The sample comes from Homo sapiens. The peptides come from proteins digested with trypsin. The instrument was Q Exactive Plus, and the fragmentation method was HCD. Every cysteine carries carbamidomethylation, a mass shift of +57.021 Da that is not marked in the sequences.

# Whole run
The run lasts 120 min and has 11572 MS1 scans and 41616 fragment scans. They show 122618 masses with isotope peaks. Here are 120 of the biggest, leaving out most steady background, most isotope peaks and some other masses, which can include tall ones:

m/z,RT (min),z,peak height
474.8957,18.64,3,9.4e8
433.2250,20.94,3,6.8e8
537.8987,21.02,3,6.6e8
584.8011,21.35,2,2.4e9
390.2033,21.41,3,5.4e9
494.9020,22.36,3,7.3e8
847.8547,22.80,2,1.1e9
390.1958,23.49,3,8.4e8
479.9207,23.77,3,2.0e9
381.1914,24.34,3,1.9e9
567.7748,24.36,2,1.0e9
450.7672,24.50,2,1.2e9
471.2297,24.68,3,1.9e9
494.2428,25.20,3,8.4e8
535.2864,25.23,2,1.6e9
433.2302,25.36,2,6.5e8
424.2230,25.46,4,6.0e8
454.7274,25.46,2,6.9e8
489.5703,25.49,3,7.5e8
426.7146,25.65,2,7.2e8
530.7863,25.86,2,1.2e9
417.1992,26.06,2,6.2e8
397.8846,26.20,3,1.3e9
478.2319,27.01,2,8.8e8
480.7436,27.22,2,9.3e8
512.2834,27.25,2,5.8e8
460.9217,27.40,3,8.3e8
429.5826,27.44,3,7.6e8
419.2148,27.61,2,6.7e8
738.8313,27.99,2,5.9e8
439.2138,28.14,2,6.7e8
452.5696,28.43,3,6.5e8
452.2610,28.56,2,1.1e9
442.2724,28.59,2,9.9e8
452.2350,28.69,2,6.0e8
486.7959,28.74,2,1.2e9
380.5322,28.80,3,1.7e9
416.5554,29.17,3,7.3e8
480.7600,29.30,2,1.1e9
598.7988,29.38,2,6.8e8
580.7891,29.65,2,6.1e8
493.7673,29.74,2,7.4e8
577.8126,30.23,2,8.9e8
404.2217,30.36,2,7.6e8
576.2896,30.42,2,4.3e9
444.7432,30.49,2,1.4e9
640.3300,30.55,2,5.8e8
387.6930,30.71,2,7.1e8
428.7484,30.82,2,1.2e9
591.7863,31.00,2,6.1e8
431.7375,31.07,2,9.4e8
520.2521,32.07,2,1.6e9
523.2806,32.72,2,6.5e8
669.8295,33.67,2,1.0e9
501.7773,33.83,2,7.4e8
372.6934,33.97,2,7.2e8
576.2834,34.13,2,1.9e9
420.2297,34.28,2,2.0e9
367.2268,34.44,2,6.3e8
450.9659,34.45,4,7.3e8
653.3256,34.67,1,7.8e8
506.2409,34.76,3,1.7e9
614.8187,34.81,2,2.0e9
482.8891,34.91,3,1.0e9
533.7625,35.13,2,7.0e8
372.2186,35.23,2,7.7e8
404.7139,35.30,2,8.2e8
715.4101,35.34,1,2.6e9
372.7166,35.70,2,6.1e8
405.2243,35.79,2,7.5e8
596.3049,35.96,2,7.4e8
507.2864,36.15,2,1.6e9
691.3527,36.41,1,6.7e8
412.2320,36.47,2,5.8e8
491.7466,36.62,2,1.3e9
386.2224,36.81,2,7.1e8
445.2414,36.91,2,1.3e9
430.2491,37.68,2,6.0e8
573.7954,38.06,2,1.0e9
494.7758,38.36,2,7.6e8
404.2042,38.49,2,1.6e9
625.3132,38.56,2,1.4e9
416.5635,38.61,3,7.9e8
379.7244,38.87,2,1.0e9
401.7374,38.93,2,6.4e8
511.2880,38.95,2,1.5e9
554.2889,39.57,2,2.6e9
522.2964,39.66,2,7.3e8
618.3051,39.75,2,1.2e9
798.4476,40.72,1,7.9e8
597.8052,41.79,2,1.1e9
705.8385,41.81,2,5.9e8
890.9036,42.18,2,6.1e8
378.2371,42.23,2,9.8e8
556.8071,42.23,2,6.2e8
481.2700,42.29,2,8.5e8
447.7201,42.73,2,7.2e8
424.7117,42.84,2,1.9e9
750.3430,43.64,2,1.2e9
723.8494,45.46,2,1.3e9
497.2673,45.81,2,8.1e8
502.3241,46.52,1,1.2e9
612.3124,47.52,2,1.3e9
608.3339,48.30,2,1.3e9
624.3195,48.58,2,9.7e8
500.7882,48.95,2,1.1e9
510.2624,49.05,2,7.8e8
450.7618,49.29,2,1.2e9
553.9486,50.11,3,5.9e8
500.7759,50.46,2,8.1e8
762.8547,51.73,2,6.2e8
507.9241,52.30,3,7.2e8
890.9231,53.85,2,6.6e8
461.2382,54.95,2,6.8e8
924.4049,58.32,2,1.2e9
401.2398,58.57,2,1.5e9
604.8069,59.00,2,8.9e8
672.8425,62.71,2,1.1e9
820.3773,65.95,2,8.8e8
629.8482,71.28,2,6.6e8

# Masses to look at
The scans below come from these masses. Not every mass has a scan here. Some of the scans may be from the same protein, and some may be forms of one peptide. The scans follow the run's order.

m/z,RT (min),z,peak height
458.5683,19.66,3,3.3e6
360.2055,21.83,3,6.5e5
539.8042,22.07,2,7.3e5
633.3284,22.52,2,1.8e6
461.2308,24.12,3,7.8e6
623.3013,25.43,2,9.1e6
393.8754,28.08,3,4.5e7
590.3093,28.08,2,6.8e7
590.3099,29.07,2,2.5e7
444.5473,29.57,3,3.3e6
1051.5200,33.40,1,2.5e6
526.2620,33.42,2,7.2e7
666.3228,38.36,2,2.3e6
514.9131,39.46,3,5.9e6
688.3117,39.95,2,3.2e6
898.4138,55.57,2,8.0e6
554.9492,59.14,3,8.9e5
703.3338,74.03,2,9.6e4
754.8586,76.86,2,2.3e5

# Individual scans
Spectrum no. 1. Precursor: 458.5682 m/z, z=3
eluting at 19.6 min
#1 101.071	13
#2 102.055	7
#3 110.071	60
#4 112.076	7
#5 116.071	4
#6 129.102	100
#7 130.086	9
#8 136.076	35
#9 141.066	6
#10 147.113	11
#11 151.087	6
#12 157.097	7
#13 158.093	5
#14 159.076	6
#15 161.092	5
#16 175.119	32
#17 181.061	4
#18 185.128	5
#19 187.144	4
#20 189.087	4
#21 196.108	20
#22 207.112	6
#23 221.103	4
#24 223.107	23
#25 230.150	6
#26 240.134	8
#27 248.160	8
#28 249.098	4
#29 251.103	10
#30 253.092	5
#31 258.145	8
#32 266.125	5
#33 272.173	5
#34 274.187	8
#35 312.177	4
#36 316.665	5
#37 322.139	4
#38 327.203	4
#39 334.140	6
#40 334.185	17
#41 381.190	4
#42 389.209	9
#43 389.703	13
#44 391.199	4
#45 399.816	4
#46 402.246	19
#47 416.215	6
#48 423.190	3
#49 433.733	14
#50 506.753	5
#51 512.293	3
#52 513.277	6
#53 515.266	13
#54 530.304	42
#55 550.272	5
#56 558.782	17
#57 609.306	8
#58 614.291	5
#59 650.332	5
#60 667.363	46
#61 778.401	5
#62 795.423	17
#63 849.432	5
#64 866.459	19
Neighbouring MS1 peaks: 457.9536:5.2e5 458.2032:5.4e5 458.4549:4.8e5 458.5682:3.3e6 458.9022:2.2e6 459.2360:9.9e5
Matches:
1) (+27.99)-KTSYAQHQQVR (65%)
2) K(+27.99)TSYAQHQQVR (25%)
Too few site-determining ions to place the modification firmly.
Ions assigned for the leading candidate:
129.102 → a1
110.071 → imm(H)
667.363 → y5
530.304 → y4
136.076 → imm(Y)
175.119 → y1
223.107 → internal SY-CO
402.246 → y3
866.459 → y7
558.782 → y9 2+
334.185 → y5 2+
795.423 → y6
433.733 → y7 2+
515.266 → y8 2+
101.071 → imm(Q)
389.703 → y6-NH3 2+
251.103 → internal SY
274.187 → y2
258.145 → b2
609.306 → y10 2+
240.134 → b2-H2O
157.097 → b1
513.277 → y4-NH3
230.150 → a2
778.401 → y6-NH3
550.272 → y9-NH3 2+
266.125 → internal QH
158.093 → y1-NH3
506.753 → y8-NH3 2+
849.432 → y7-NH3
161.092 → internal TS-CO
650.332 → y5-NH3
189.087 → internal TS
322.139 → internal SYA
512.293 → y4-H2O
423.190 → internal TSYA

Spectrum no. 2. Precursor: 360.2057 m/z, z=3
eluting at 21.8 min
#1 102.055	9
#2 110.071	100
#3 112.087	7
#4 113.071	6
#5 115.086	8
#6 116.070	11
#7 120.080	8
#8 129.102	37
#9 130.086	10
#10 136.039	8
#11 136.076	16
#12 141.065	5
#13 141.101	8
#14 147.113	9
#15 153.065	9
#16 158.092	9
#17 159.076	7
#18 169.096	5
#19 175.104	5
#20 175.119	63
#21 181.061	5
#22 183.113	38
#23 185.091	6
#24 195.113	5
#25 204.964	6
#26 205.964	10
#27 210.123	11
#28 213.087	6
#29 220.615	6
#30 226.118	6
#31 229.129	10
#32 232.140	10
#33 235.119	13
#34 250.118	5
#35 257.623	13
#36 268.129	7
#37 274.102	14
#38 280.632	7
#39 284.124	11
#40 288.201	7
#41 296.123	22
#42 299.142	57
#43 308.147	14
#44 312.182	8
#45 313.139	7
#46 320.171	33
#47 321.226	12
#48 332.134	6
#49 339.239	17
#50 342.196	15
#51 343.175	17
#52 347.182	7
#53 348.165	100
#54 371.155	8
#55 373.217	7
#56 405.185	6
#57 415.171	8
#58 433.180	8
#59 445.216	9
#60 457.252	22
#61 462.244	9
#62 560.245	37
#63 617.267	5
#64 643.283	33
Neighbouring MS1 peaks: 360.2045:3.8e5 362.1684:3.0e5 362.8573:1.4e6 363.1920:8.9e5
Matches:
1) KPLPADPQGR (90%)
Ions assigned:
175.119 → y1
457.252 → y4
339.239 → b3
343.175 → y3-NH3
321.226 → b3-H2O
229.129 → y4 2+
232.140 → y2
158.092 → y1-NH3
112.087 → imm(R-NH3)
220.615 → y4-NH3 2+

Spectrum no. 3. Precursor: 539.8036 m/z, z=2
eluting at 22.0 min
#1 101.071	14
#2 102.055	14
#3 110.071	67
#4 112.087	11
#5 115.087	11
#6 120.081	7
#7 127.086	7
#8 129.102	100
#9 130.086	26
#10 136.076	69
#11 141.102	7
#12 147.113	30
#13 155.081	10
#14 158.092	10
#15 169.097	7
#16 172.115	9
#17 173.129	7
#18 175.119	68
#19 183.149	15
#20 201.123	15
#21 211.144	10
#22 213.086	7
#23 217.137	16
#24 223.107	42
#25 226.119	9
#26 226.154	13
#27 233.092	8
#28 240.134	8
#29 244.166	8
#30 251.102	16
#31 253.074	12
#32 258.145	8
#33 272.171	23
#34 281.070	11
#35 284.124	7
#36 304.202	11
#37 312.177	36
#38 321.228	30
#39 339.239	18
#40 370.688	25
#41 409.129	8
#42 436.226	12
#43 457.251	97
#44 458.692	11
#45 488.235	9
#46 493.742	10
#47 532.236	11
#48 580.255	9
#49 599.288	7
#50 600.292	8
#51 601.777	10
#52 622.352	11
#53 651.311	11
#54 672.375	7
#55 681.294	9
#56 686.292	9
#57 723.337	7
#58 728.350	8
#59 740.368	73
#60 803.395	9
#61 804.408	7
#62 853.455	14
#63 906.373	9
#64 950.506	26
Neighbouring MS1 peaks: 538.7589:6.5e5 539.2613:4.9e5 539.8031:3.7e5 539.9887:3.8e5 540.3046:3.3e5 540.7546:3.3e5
The same neutral mass as scan 2, at another charge and at about the same time. The peaks in common include that scan's b3, y1 and y4.
Matches:
1) KPLPADPQGR (99%)
Ions assigned:
457.251 → y4
740.368 → y7
175.119 → y1
321.228 → b3-H2O
950.506 → y9
370.688 → y7 2+
339.239 → b3
101.071 → imm(Q)
853.455 → y8
226.154 → b2
112.087 → imm(R-NH3)
622.352 → b6
158.092 → y1-NH3
723.337 → y7-NH3
284.124 → internal PAD

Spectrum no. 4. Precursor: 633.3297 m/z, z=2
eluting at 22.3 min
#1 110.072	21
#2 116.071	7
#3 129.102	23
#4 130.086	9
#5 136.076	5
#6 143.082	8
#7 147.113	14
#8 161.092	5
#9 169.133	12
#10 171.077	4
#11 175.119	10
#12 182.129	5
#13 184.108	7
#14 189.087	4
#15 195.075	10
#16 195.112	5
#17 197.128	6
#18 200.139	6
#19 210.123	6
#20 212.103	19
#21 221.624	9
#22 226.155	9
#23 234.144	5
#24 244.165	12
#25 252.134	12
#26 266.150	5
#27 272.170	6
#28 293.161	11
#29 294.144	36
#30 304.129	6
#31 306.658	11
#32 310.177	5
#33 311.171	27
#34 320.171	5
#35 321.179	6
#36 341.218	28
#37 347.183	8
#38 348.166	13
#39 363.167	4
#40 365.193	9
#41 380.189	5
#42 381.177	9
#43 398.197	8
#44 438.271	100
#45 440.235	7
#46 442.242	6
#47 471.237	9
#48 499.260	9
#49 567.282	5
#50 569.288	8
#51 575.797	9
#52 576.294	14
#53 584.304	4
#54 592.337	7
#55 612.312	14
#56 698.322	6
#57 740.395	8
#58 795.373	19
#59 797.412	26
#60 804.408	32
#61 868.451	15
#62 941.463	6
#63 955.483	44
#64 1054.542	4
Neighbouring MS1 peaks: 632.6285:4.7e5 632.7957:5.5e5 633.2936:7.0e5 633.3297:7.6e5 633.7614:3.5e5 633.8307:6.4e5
Matches:
1) NPVSAGGSSAPPPK (99%)
Ions assigned:
438.271 → y4
955.483 → y11
294.144 → b3-NH3
341.218 → y3
311.171 → b3
797.412 → y9
129.102 → y1-H2O
212.103 → b2
868.451 → y10
147.113 → y1
244.165 → y2
169.133 → internal PV-CO
293.161 → b3-H2O
195.075 → b2-NH3
226.155 → y2-H2O
130.086 → y1-NH3
381.177 → b4-NH3
740.395 → y8
184.108 → a2
197.128 → internal PV
380.189 → b4-H2O
266.150 → internal APP
195.112 → internal PP
1054.542 → y12

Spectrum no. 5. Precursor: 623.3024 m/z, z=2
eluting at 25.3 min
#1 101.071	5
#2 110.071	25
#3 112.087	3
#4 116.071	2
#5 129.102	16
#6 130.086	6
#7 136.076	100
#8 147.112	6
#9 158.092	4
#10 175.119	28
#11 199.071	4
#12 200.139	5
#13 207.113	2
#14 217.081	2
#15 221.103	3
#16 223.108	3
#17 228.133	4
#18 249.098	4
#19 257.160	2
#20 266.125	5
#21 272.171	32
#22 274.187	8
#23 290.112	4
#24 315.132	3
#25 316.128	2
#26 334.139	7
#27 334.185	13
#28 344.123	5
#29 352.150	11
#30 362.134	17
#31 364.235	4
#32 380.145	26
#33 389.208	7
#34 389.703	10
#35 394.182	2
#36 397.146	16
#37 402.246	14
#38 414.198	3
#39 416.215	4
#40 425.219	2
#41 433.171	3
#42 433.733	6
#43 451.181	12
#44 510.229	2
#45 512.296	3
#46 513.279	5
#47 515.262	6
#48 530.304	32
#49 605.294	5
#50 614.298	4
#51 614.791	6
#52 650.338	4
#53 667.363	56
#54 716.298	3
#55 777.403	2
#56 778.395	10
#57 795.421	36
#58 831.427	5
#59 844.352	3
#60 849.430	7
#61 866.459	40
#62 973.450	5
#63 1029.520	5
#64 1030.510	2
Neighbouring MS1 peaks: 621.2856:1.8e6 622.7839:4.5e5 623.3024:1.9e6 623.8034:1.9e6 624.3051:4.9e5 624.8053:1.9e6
Matches:
1) (+27.99)-TSYAQHQQVR (90%)
Ions assigned:
136.076 → imm(Y)
667.363 → y5
866.459 → y7
795.421 → y6
530.304 → y4
175.119 → y1
380.145 → b3
110.071 → imm(H)
362.134 → b3-H2O
402.246 → y3
334.185 → y5 2+
451.181 → b4
352.150 → a3
778.395 → y6-NH3
389.703 → y6-NH3 2+
274.187 → y2
849.430 → y7-NH3
614.791 → p-NH3 2+
433.733 → y7 2+
515.262 → y8 2+
266.125 → internal QH
200.139 → internal QV-CO
1029.520 → y8
101.071 → imm(Q)
513.279 → y4-NH3
650.338 → y5-NH3
158.092 → y1-NH3
228.133 → internal QV
199.071 → b2-H2O
614.298 → p-H2O 2+
844.352 → b7
716.298 → b6
512.296 → y4-H2O
433.171 → b4-H2O
112.087 → imm(R-NH3)
394.182 → internal QHQ
217.081 → b2
425.219 → y7-NH3 2+
257.160 → y2-NH3

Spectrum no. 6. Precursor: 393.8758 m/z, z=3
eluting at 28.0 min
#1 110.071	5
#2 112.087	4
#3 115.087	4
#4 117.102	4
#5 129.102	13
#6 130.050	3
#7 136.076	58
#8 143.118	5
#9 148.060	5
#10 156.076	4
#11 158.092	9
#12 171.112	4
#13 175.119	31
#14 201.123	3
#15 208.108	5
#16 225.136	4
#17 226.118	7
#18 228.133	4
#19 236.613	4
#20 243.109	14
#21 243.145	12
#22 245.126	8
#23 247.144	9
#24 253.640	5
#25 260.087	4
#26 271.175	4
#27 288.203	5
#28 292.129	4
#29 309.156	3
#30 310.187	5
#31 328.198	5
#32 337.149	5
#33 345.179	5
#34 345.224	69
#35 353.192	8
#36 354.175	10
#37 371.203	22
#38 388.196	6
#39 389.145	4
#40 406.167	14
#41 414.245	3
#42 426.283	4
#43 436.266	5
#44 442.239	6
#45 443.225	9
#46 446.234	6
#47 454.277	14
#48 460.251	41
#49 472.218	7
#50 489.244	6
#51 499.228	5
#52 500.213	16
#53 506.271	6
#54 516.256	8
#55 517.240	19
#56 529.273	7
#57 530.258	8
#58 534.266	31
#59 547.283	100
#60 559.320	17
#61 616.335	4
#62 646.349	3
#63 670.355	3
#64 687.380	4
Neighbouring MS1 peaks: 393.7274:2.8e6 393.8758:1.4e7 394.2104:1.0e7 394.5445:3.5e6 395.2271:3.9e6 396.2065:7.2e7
Matches:
1) KNQYVSN(+0.98)GLR (99%)
Ions assigned:
547.283 → y5
345.224 → y3
136.076 → imm(Y)
460.251 → y4
175.119 → y1
534.266 → b4
371.203 → b3
517.240 → b4-NH3
243.109 → internal NQ
243.145 → b2
354.175 → b3-NH3
443.225 → y4-NH3
158.092 → y1-NH3
516.256 → b4-H2O
353.192 → b3-H2O
530.258 → y5-NH3
529.273 → y5-H2O
226.118 → b2-NH3
506.271 → a4
388.196 → p-NH3 3+
442.239 → y4-H2O
288.203 → y2
143.118 → internal GL-CO
328.198 → y3-NH3
171.112 → internal GL
271.175 → y2-NH3
260.087 → internal SN(+0.98)G
292.129 → internal QY
225.136 → b2-H2O
112.087 → imm(R-NH3)
646.349 → y6

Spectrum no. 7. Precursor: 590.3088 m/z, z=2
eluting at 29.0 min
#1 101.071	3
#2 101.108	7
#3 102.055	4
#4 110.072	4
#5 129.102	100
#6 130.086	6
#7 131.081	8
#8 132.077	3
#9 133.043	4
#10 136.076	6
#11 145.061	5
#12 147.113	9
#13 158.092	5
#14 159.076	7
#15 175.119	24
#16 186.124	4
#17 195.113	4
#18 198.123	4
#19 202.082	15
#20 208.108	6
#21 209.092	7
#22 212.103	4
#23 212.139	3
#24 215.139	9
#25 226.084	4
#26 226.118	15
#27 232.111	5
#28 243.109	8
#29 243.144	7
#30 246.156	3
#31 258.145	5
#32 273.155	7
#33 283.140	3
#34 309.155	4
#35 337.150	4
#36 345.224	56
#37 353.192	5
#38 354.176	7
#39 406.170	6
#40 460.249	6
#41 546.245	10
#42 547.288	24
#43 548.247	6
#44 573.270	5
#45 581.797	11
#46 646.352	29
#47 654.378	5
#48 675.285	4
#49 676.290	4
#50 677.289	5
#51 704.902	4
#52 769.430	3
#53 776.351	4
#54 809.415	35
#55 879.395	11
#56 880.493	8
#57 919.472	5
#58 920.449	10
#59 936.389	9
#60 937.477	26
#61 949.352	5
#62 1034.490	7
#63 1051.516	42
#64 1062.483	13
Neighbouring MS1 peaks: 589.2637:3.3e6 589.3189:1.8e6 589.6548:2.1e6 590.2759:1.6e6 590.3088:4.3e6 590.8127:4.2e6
The same neutral mass as scan 6, at another charge. The peaks in common include that scan's b2, y1, y3, y4, y5 and y6.
Matches:
1) KNQYVSN(+0.98)GLR (99%)
Ions assigned:
345.224 → y3
1051.516 → y9
809.415 → y7
646.352 → y6
937.477 → y8
175.119 → y1
547.288 → y5
226.118 → b2-NH3
581.797 → p-NH3 2+
920.449 → y8-NH3
243.109 → internal NQ
354.176 → b3-NH3
101.108 → a1
1034.490 → y9-NH3
243.144 → b2
136.076 → imm(Y)
406.170 → internal NQY
460.249 → y4
158.092 → y1-NH3
353.192 → b3-H2O
101.071 → imm(Q)

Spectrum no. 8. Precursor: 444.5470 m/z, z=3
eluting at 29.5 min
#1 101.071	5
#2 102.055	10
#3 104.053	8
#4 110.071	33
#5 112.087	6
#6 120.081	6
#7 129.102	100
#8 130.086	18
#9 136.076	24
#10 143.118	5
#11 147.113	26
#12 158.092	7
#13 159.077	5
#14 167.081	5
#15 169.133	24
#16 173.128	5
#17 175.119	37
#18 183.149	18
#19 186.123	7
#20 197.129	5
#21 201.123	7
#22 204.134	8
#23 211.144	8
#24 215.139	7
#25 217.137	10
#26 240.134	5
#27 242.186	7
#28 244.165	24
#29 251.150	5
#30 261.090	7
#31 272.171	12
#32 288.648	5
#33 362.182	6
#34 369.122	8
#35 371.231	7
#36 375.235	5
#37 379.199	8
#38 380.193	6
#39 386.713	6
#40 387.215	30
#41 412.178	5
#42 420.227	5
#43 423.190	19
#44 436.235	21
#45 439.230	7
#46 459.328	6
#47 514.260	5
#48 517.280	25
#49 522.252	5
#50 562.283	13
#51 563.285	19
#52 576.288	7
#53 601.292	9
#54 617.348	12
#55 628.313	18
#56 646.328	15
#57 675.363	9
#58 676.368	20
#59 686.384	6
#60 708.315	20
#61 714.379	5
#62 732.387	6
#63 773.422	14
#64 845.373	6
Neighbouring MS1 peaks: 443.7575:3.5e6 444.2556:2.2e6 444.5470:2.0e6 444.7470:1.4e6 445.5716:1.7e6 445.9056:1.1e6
Matches:
1) LMELHGEGSSSGK (90%)
Ions assigned:
129.102 → y1-H2O
110.071 → imm(H)
147.113 → y1
708.315 → y8
423.190 → y9 2+
130.086 → y1-NH3
102.055 → imm(E)
217.137 → a2
204.134 → y2
104.053 → imm(M)
186.123 → y2-H2O
845.373 → y9
522.252 → y6

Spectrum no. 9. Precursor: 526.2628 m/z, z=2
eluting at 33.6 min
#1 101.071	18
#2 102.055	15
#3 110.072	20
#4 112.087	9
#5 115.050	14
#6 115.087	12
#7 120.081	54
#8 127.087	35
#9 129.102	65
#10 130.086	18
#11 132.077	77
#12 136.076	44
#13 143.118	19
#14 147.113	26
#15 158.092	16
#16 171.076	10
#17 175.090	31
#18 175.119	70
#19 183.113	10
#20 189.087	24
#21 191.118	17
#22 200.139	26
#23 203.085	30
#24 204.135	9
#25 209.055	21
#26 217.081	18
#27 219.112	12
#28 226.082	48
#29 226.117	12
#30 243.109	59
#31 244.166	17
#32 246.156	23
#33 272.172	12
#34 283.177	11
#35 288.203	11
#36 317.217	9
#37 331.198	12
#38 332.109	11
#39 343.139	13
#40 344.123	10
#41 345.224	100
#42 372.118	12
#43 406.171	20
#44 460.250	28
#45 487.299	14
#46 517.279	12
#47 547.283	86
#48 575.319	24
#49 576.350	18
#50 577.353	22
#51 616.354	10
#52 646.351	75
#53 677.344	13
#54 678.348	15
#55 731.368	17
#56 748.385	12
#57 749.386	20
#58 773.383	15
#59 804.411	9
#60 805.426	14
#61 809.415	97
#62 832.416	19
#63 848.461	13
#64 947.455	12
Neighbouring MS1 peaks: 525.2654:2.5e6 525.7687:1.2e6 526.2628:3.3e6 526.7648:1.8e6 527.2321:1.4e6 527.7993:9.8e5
Against scan 7, this peptide measures about 128.09 Da lighter. Shared peaks include that scan's y1, y3, y4, y5, y6 and y7.
Matches:
1) NQYVSN(+0.98)GLR (99%)
Ions assigned:
345.224 → y3
809.415 → y7
547.283 → y5
646.351 → y6
175.119 → y1
243.109 → b2
226.082 → b2-NH3
136.076 → imm(Y)
460.250 → y4
406.171 → b3
101.071 → imm(Q)
158.092 → y1-NH3
288.203 → y2
112.087 → imm(R-NH3)

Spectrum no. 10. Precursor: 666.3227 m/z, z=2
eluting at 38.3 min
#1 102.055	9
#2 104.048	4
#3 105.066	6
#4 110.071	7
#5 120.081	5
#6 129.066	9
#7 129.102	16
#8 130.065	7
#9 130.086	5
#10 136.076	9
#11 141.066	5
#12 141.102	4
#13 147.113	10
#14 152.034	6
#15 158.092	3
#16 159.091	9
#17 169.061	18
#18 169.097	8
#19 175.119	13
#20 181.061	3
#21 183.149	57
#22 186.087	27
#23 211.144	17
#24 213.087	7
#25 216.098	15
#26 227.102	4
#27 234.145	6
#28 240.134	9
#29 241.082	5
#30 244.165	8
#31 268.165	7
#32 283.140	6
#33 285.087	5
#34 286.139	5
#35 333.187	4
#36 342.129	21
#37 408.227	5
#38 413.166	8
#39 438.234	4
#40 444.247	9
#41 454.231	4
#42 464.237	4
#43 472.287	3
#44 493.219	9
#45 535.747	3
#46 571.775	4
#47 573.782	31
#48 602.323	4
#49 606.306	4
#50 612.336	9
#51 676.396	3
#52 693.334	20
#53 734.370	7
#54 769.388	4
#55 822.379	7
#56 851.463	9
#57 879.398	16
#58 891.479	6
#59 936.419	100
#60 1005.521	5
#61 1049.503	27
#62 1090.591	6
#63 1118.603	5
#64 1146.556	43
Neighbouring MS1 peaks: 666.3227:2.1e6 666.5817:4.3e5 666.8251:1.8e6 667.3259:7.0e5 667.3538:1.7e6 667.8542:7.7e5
Matches:
1) GQPLGGESICSAR (99%)
Ions assigned:
936.419 → y9
183.149 → internal PL-CO
1146.556 → y11
573.782 → y11 2+
186.087 → b2
1049.503 → y10
693.334 → y6
169.061 → b2-NH3
211.144 → internal PL
879.398 → y8
175.119 → y1
493.219 → y4
102.055 → imm(E)
268.165 → internal PLG
822.379 → y7
283.140 → b3
606.306 → y5
333.187 → y3
454.231 → internal PLGGE
158.092 → a2

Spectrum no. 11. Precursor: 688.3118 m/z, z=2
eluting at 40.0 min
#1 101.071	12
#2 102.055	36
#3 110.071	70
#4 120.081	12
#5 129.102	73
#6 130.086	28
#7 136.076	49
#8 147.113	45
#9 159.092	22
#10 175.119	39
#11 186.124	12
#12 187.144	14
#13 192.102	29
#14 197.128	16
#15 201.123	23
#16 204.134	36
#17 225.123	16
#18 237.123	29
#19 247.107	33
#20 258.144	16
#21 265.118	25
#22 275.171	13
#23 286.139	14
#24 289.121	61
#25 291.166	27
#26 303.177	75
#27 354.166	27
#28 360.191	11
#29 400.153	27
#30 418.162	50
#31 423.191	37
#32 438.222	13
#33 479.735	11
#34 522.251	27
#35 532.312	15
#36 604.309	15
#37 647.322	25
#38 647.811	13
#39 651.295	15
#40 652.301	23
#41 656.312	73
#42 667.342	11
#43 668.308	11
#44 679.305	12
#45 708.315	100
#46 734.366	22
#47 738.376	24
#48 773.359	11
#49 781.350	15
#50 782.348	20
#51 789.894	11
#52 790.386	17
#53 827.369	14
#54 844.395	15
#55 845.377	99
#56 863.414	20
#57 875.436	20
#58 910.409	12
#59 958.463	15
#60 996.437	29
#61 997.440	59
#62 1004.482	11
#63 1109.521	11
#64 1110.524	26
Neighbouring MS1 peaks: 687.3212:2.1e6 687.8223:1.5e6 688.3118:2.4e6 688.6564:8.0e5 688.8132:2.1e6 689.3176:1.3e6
Relative to scan 8, the neutral mass is about 43.99 Da heavier. The peaks in common include that scan's y1, y2, y6, y8, y9 and y9 2+.
Matches:
1) (+27.99)-LM(+15.99)ELHGEGSSSGK (90%)
Ions assigned:
708.315 → y8
845.377 → y9
129.102 → y1-H2O
656.312 → p-CH4SO 2+
110.071 → imm(H)
289.121 → b2
418.162 → b3
147.113 → y1
423.191 → y9 2+
204.134 → y2
102.055 → imm(E)
130.086 → y1-NH3
400.153 → b3-H2O
522.251 → y6
291.166 → y3
354.166 → b6-H2O 2+
225.123 → b2-CH4SO
604.309 → b5-CH4SO
958.463 → y10
651.295 → y7
827.369 → y9-H2O
679.305 → p-H2O 2+
186.124 → y2-H2O
668.308 → b5
360.191 → y4-H2O
479.735 → y10 2+

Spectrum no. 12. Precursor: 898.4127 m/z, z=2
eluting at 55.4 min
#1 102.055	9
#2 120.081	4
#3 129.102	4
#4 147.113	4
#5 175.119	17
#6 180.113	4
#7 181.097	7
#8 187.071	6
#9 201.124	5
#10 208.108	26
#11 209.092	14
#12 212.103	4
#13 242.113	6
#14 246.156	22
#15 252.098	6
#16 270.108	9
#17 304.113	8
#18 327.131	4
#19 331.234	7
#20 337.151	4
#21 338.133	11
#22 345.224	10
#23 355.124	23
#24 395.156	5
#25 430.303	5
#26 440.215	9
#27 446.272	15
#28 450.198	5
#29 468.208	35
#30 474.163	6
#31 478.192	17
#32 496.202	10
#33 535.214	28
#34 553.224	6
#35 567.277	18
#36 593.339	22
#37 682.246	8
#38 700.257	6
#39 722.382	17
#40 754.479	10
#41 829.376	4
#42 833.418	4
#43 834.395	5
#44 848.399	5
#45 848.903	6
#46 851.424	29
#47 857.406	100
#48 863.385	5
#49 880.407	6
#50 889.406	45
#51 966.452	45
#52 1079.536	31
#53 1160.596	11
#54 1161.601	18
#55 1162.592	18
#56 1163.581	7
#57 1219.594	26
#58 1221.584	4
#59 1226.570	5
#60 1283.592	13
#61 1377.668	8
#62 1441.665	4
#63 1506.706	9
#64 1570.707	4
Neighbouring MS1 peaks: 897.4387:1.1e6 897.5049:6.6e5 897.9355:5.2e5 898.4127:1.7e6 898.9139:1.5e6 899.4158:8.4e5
Matches:
1) QPEGTGM(+15.99)IDEEFTVAR (99%)
Ions assigned:
966.452 → y8
889.406 → p-H2O 2+
1079.536 → y9
851.424 → y7
208.108 → b2-H2O
1219.594 → y11-CH4SO
246.156 → y2
593.339 → y5
175.119 → y1
722.382 → y6
446.272 → y4
209.092 → b2-NH3
1283.592 → y11
338.133 → b3-NH3
345.224 → y3
496.202 → b5-NH3
102.055 → imm(E)
1506.706 → y14-CH4SO
1377.668 → y13-CH4SO
553.224 → b6-NH3
700.257 → b7-NH3
187.071 → internal EG
395.156 → b4-NH3
201.124 → internal TV
1226.570 → y10
833.418 → y7-H2O
120.081 → imm(F)
1441.665 → y13
337.151 → b3-H2O
1570.707 → y14

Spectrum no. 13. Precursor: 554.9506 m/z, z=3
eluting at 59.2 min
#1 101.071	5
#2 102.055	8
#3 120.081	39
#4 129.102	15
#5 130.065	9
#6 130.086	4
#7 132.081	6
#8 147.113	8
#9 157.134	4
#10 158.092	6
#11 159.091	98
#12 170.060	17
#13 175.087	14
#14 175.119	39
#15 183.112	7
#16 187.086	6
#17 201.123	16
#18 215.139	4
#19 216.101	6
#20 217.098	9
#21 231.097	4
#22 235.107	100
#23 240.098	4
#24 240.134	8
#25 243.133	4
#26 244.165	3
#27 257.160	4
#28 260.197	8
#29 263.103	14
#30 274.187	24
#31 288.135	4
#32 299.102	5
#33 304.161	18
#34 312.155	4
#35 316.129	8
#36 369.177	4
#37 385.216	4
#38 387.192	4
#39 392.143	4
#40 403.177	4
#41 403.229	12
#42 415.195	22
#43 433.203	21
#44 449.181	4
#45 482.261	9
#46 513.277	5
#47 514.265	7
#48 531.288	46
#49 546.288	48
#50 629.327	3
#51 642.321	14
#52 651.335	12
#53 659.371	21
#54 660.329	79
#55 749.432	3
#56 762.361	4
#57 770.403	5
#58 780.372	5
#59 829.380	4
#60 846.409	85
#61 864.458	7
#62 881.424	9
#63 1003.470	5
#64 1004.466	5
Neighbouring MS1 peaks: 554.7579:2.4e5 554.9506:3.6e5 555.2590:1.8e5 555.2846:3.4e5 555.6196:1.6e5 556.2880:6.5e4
Matches:
1) EKEIFDNQLLEER (99%)
Ions assigned:
546.288 → y4
120.081 → imm(F)
175.119 → y1
415.195 → y3-H2O
659.371 → y5
433.203 → y3
304.161 → y2
482.261 → b4-H2O
240.134 → b2-H2O
102.055 → a1
158.092 → y1-NH3
1004.466 → b8
770.403 → y6-NH3
101.071 → imm(Q)
369.177 → b3-H2O
385.216 → y6-H2O 2+
762.361 → b6
629.327 → b5-H2O

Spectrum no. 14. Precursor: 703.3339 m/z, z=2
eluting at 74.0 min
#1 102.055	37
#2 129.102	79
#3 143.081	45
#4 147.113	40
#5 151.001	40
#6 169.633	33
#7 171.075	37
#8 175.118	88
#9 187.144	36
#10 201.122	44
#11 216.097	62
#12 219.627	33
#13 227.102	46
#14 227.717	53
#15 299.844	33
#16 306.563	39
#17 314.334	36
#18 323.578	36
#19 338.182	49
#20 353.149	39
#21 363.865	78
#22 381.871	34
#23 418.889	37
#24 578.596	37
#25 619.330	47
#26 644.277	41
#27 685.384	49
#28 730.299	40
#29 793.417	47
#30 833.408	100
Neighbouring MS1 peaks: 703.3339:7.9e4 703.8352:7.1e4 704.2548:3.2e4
Matches: unidentified

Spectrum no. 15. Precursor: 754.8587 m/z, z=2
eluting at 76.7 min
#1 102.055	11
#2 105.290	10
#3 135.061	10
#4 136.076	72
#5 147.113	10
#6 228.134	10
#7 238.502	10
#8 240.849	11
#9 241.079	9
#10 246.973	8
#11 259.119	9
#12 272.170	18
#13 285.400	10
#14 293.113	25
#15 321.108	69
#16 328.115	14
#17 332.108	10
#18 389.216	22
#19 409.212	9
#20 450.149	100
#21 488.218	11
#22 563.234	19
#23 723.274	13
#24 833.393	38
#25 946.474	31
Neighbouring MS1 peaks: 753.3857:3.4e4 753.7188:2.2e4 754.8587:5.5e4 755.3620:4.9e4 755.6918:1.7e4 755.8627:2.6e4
Matches:
1) (+27.99)-EYELLSDELNQK (90%)
Ions assigned:
450.149 → b3
136.076 → imm(Y)
321.108 → b2
833.393 → y7
946.474 → y8
293.113 → a2
389.216 → y3
563.234 → b4
102.055 → imm(E)
147.113 → y1
332.108 → internal SDE
228.134 → internal LN

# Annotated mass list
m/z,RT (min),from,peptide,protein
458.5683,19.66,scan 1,(+27.99)-KTSYAQHQQVR (site uncertain),RPS3A
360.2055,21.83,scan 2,KPLPADPQGR,ADAM15
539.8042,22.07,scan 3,KPLPADPQGR,ADAM15
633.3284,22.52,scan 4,NPVSAGGSSAPPPK,PRR12
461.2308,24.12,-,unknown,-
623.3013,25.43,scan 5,(+27.99)-TSYAQHQQVR,RPS3A
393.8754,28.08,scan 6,KNQYVSN(+0.98)GLR,SPON2
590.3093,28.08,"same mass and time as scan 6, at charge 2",KNQYVSN(+0.98)GLR,SPON2
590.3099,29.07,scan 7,KNQYVSN(+0.98)GLR,SPON2
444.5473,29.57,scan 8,LMELHGEGSSSGK,RPS3A
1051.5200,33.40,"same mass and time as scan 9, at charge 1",NQYVSN(+0.98)GLR,SPON2
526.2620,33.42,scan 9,NQYVSN(+0.98)GLR,SPON2
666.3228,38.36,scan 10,GQPLGGESICSAR,SPON2
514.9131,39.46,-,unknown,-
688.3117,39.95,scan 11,(+27.99)-LM(+15.99)ELHGEGSSSGK,RPS3A
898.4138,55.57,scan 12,QPEGTGM(+15.99)IDEEFTVAR,KIF5B
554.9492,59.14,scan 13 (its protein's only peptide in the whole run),EKEIFDNQLLEER,PWWP3A (rests on one peptide)
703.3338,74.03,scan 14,unknown,-
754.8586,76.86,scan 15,(+27.99)-EYELLSDELNQK,KIF5B

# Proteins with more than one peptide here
- Scans 1, 5, 8 and 11: 3 peptides of Small ribosomal subunit protein eS1 (RPS3A, P61247). These scans cover residues 152-162 and 228-240 of its 264 residues.
- Scans 6, 7, 9 and 10: 3 peptides of Spondin-2 (SPON2, Q9BUD6). These scans cover residues 26-38 and 86-95 of its 331 residues.
- Scans 12 and 15: 2 peptides of Kinesin-1 heavy chain (KIF5B, P33176). These scans cover residues 515-526 and 576-591 of its 963 residues.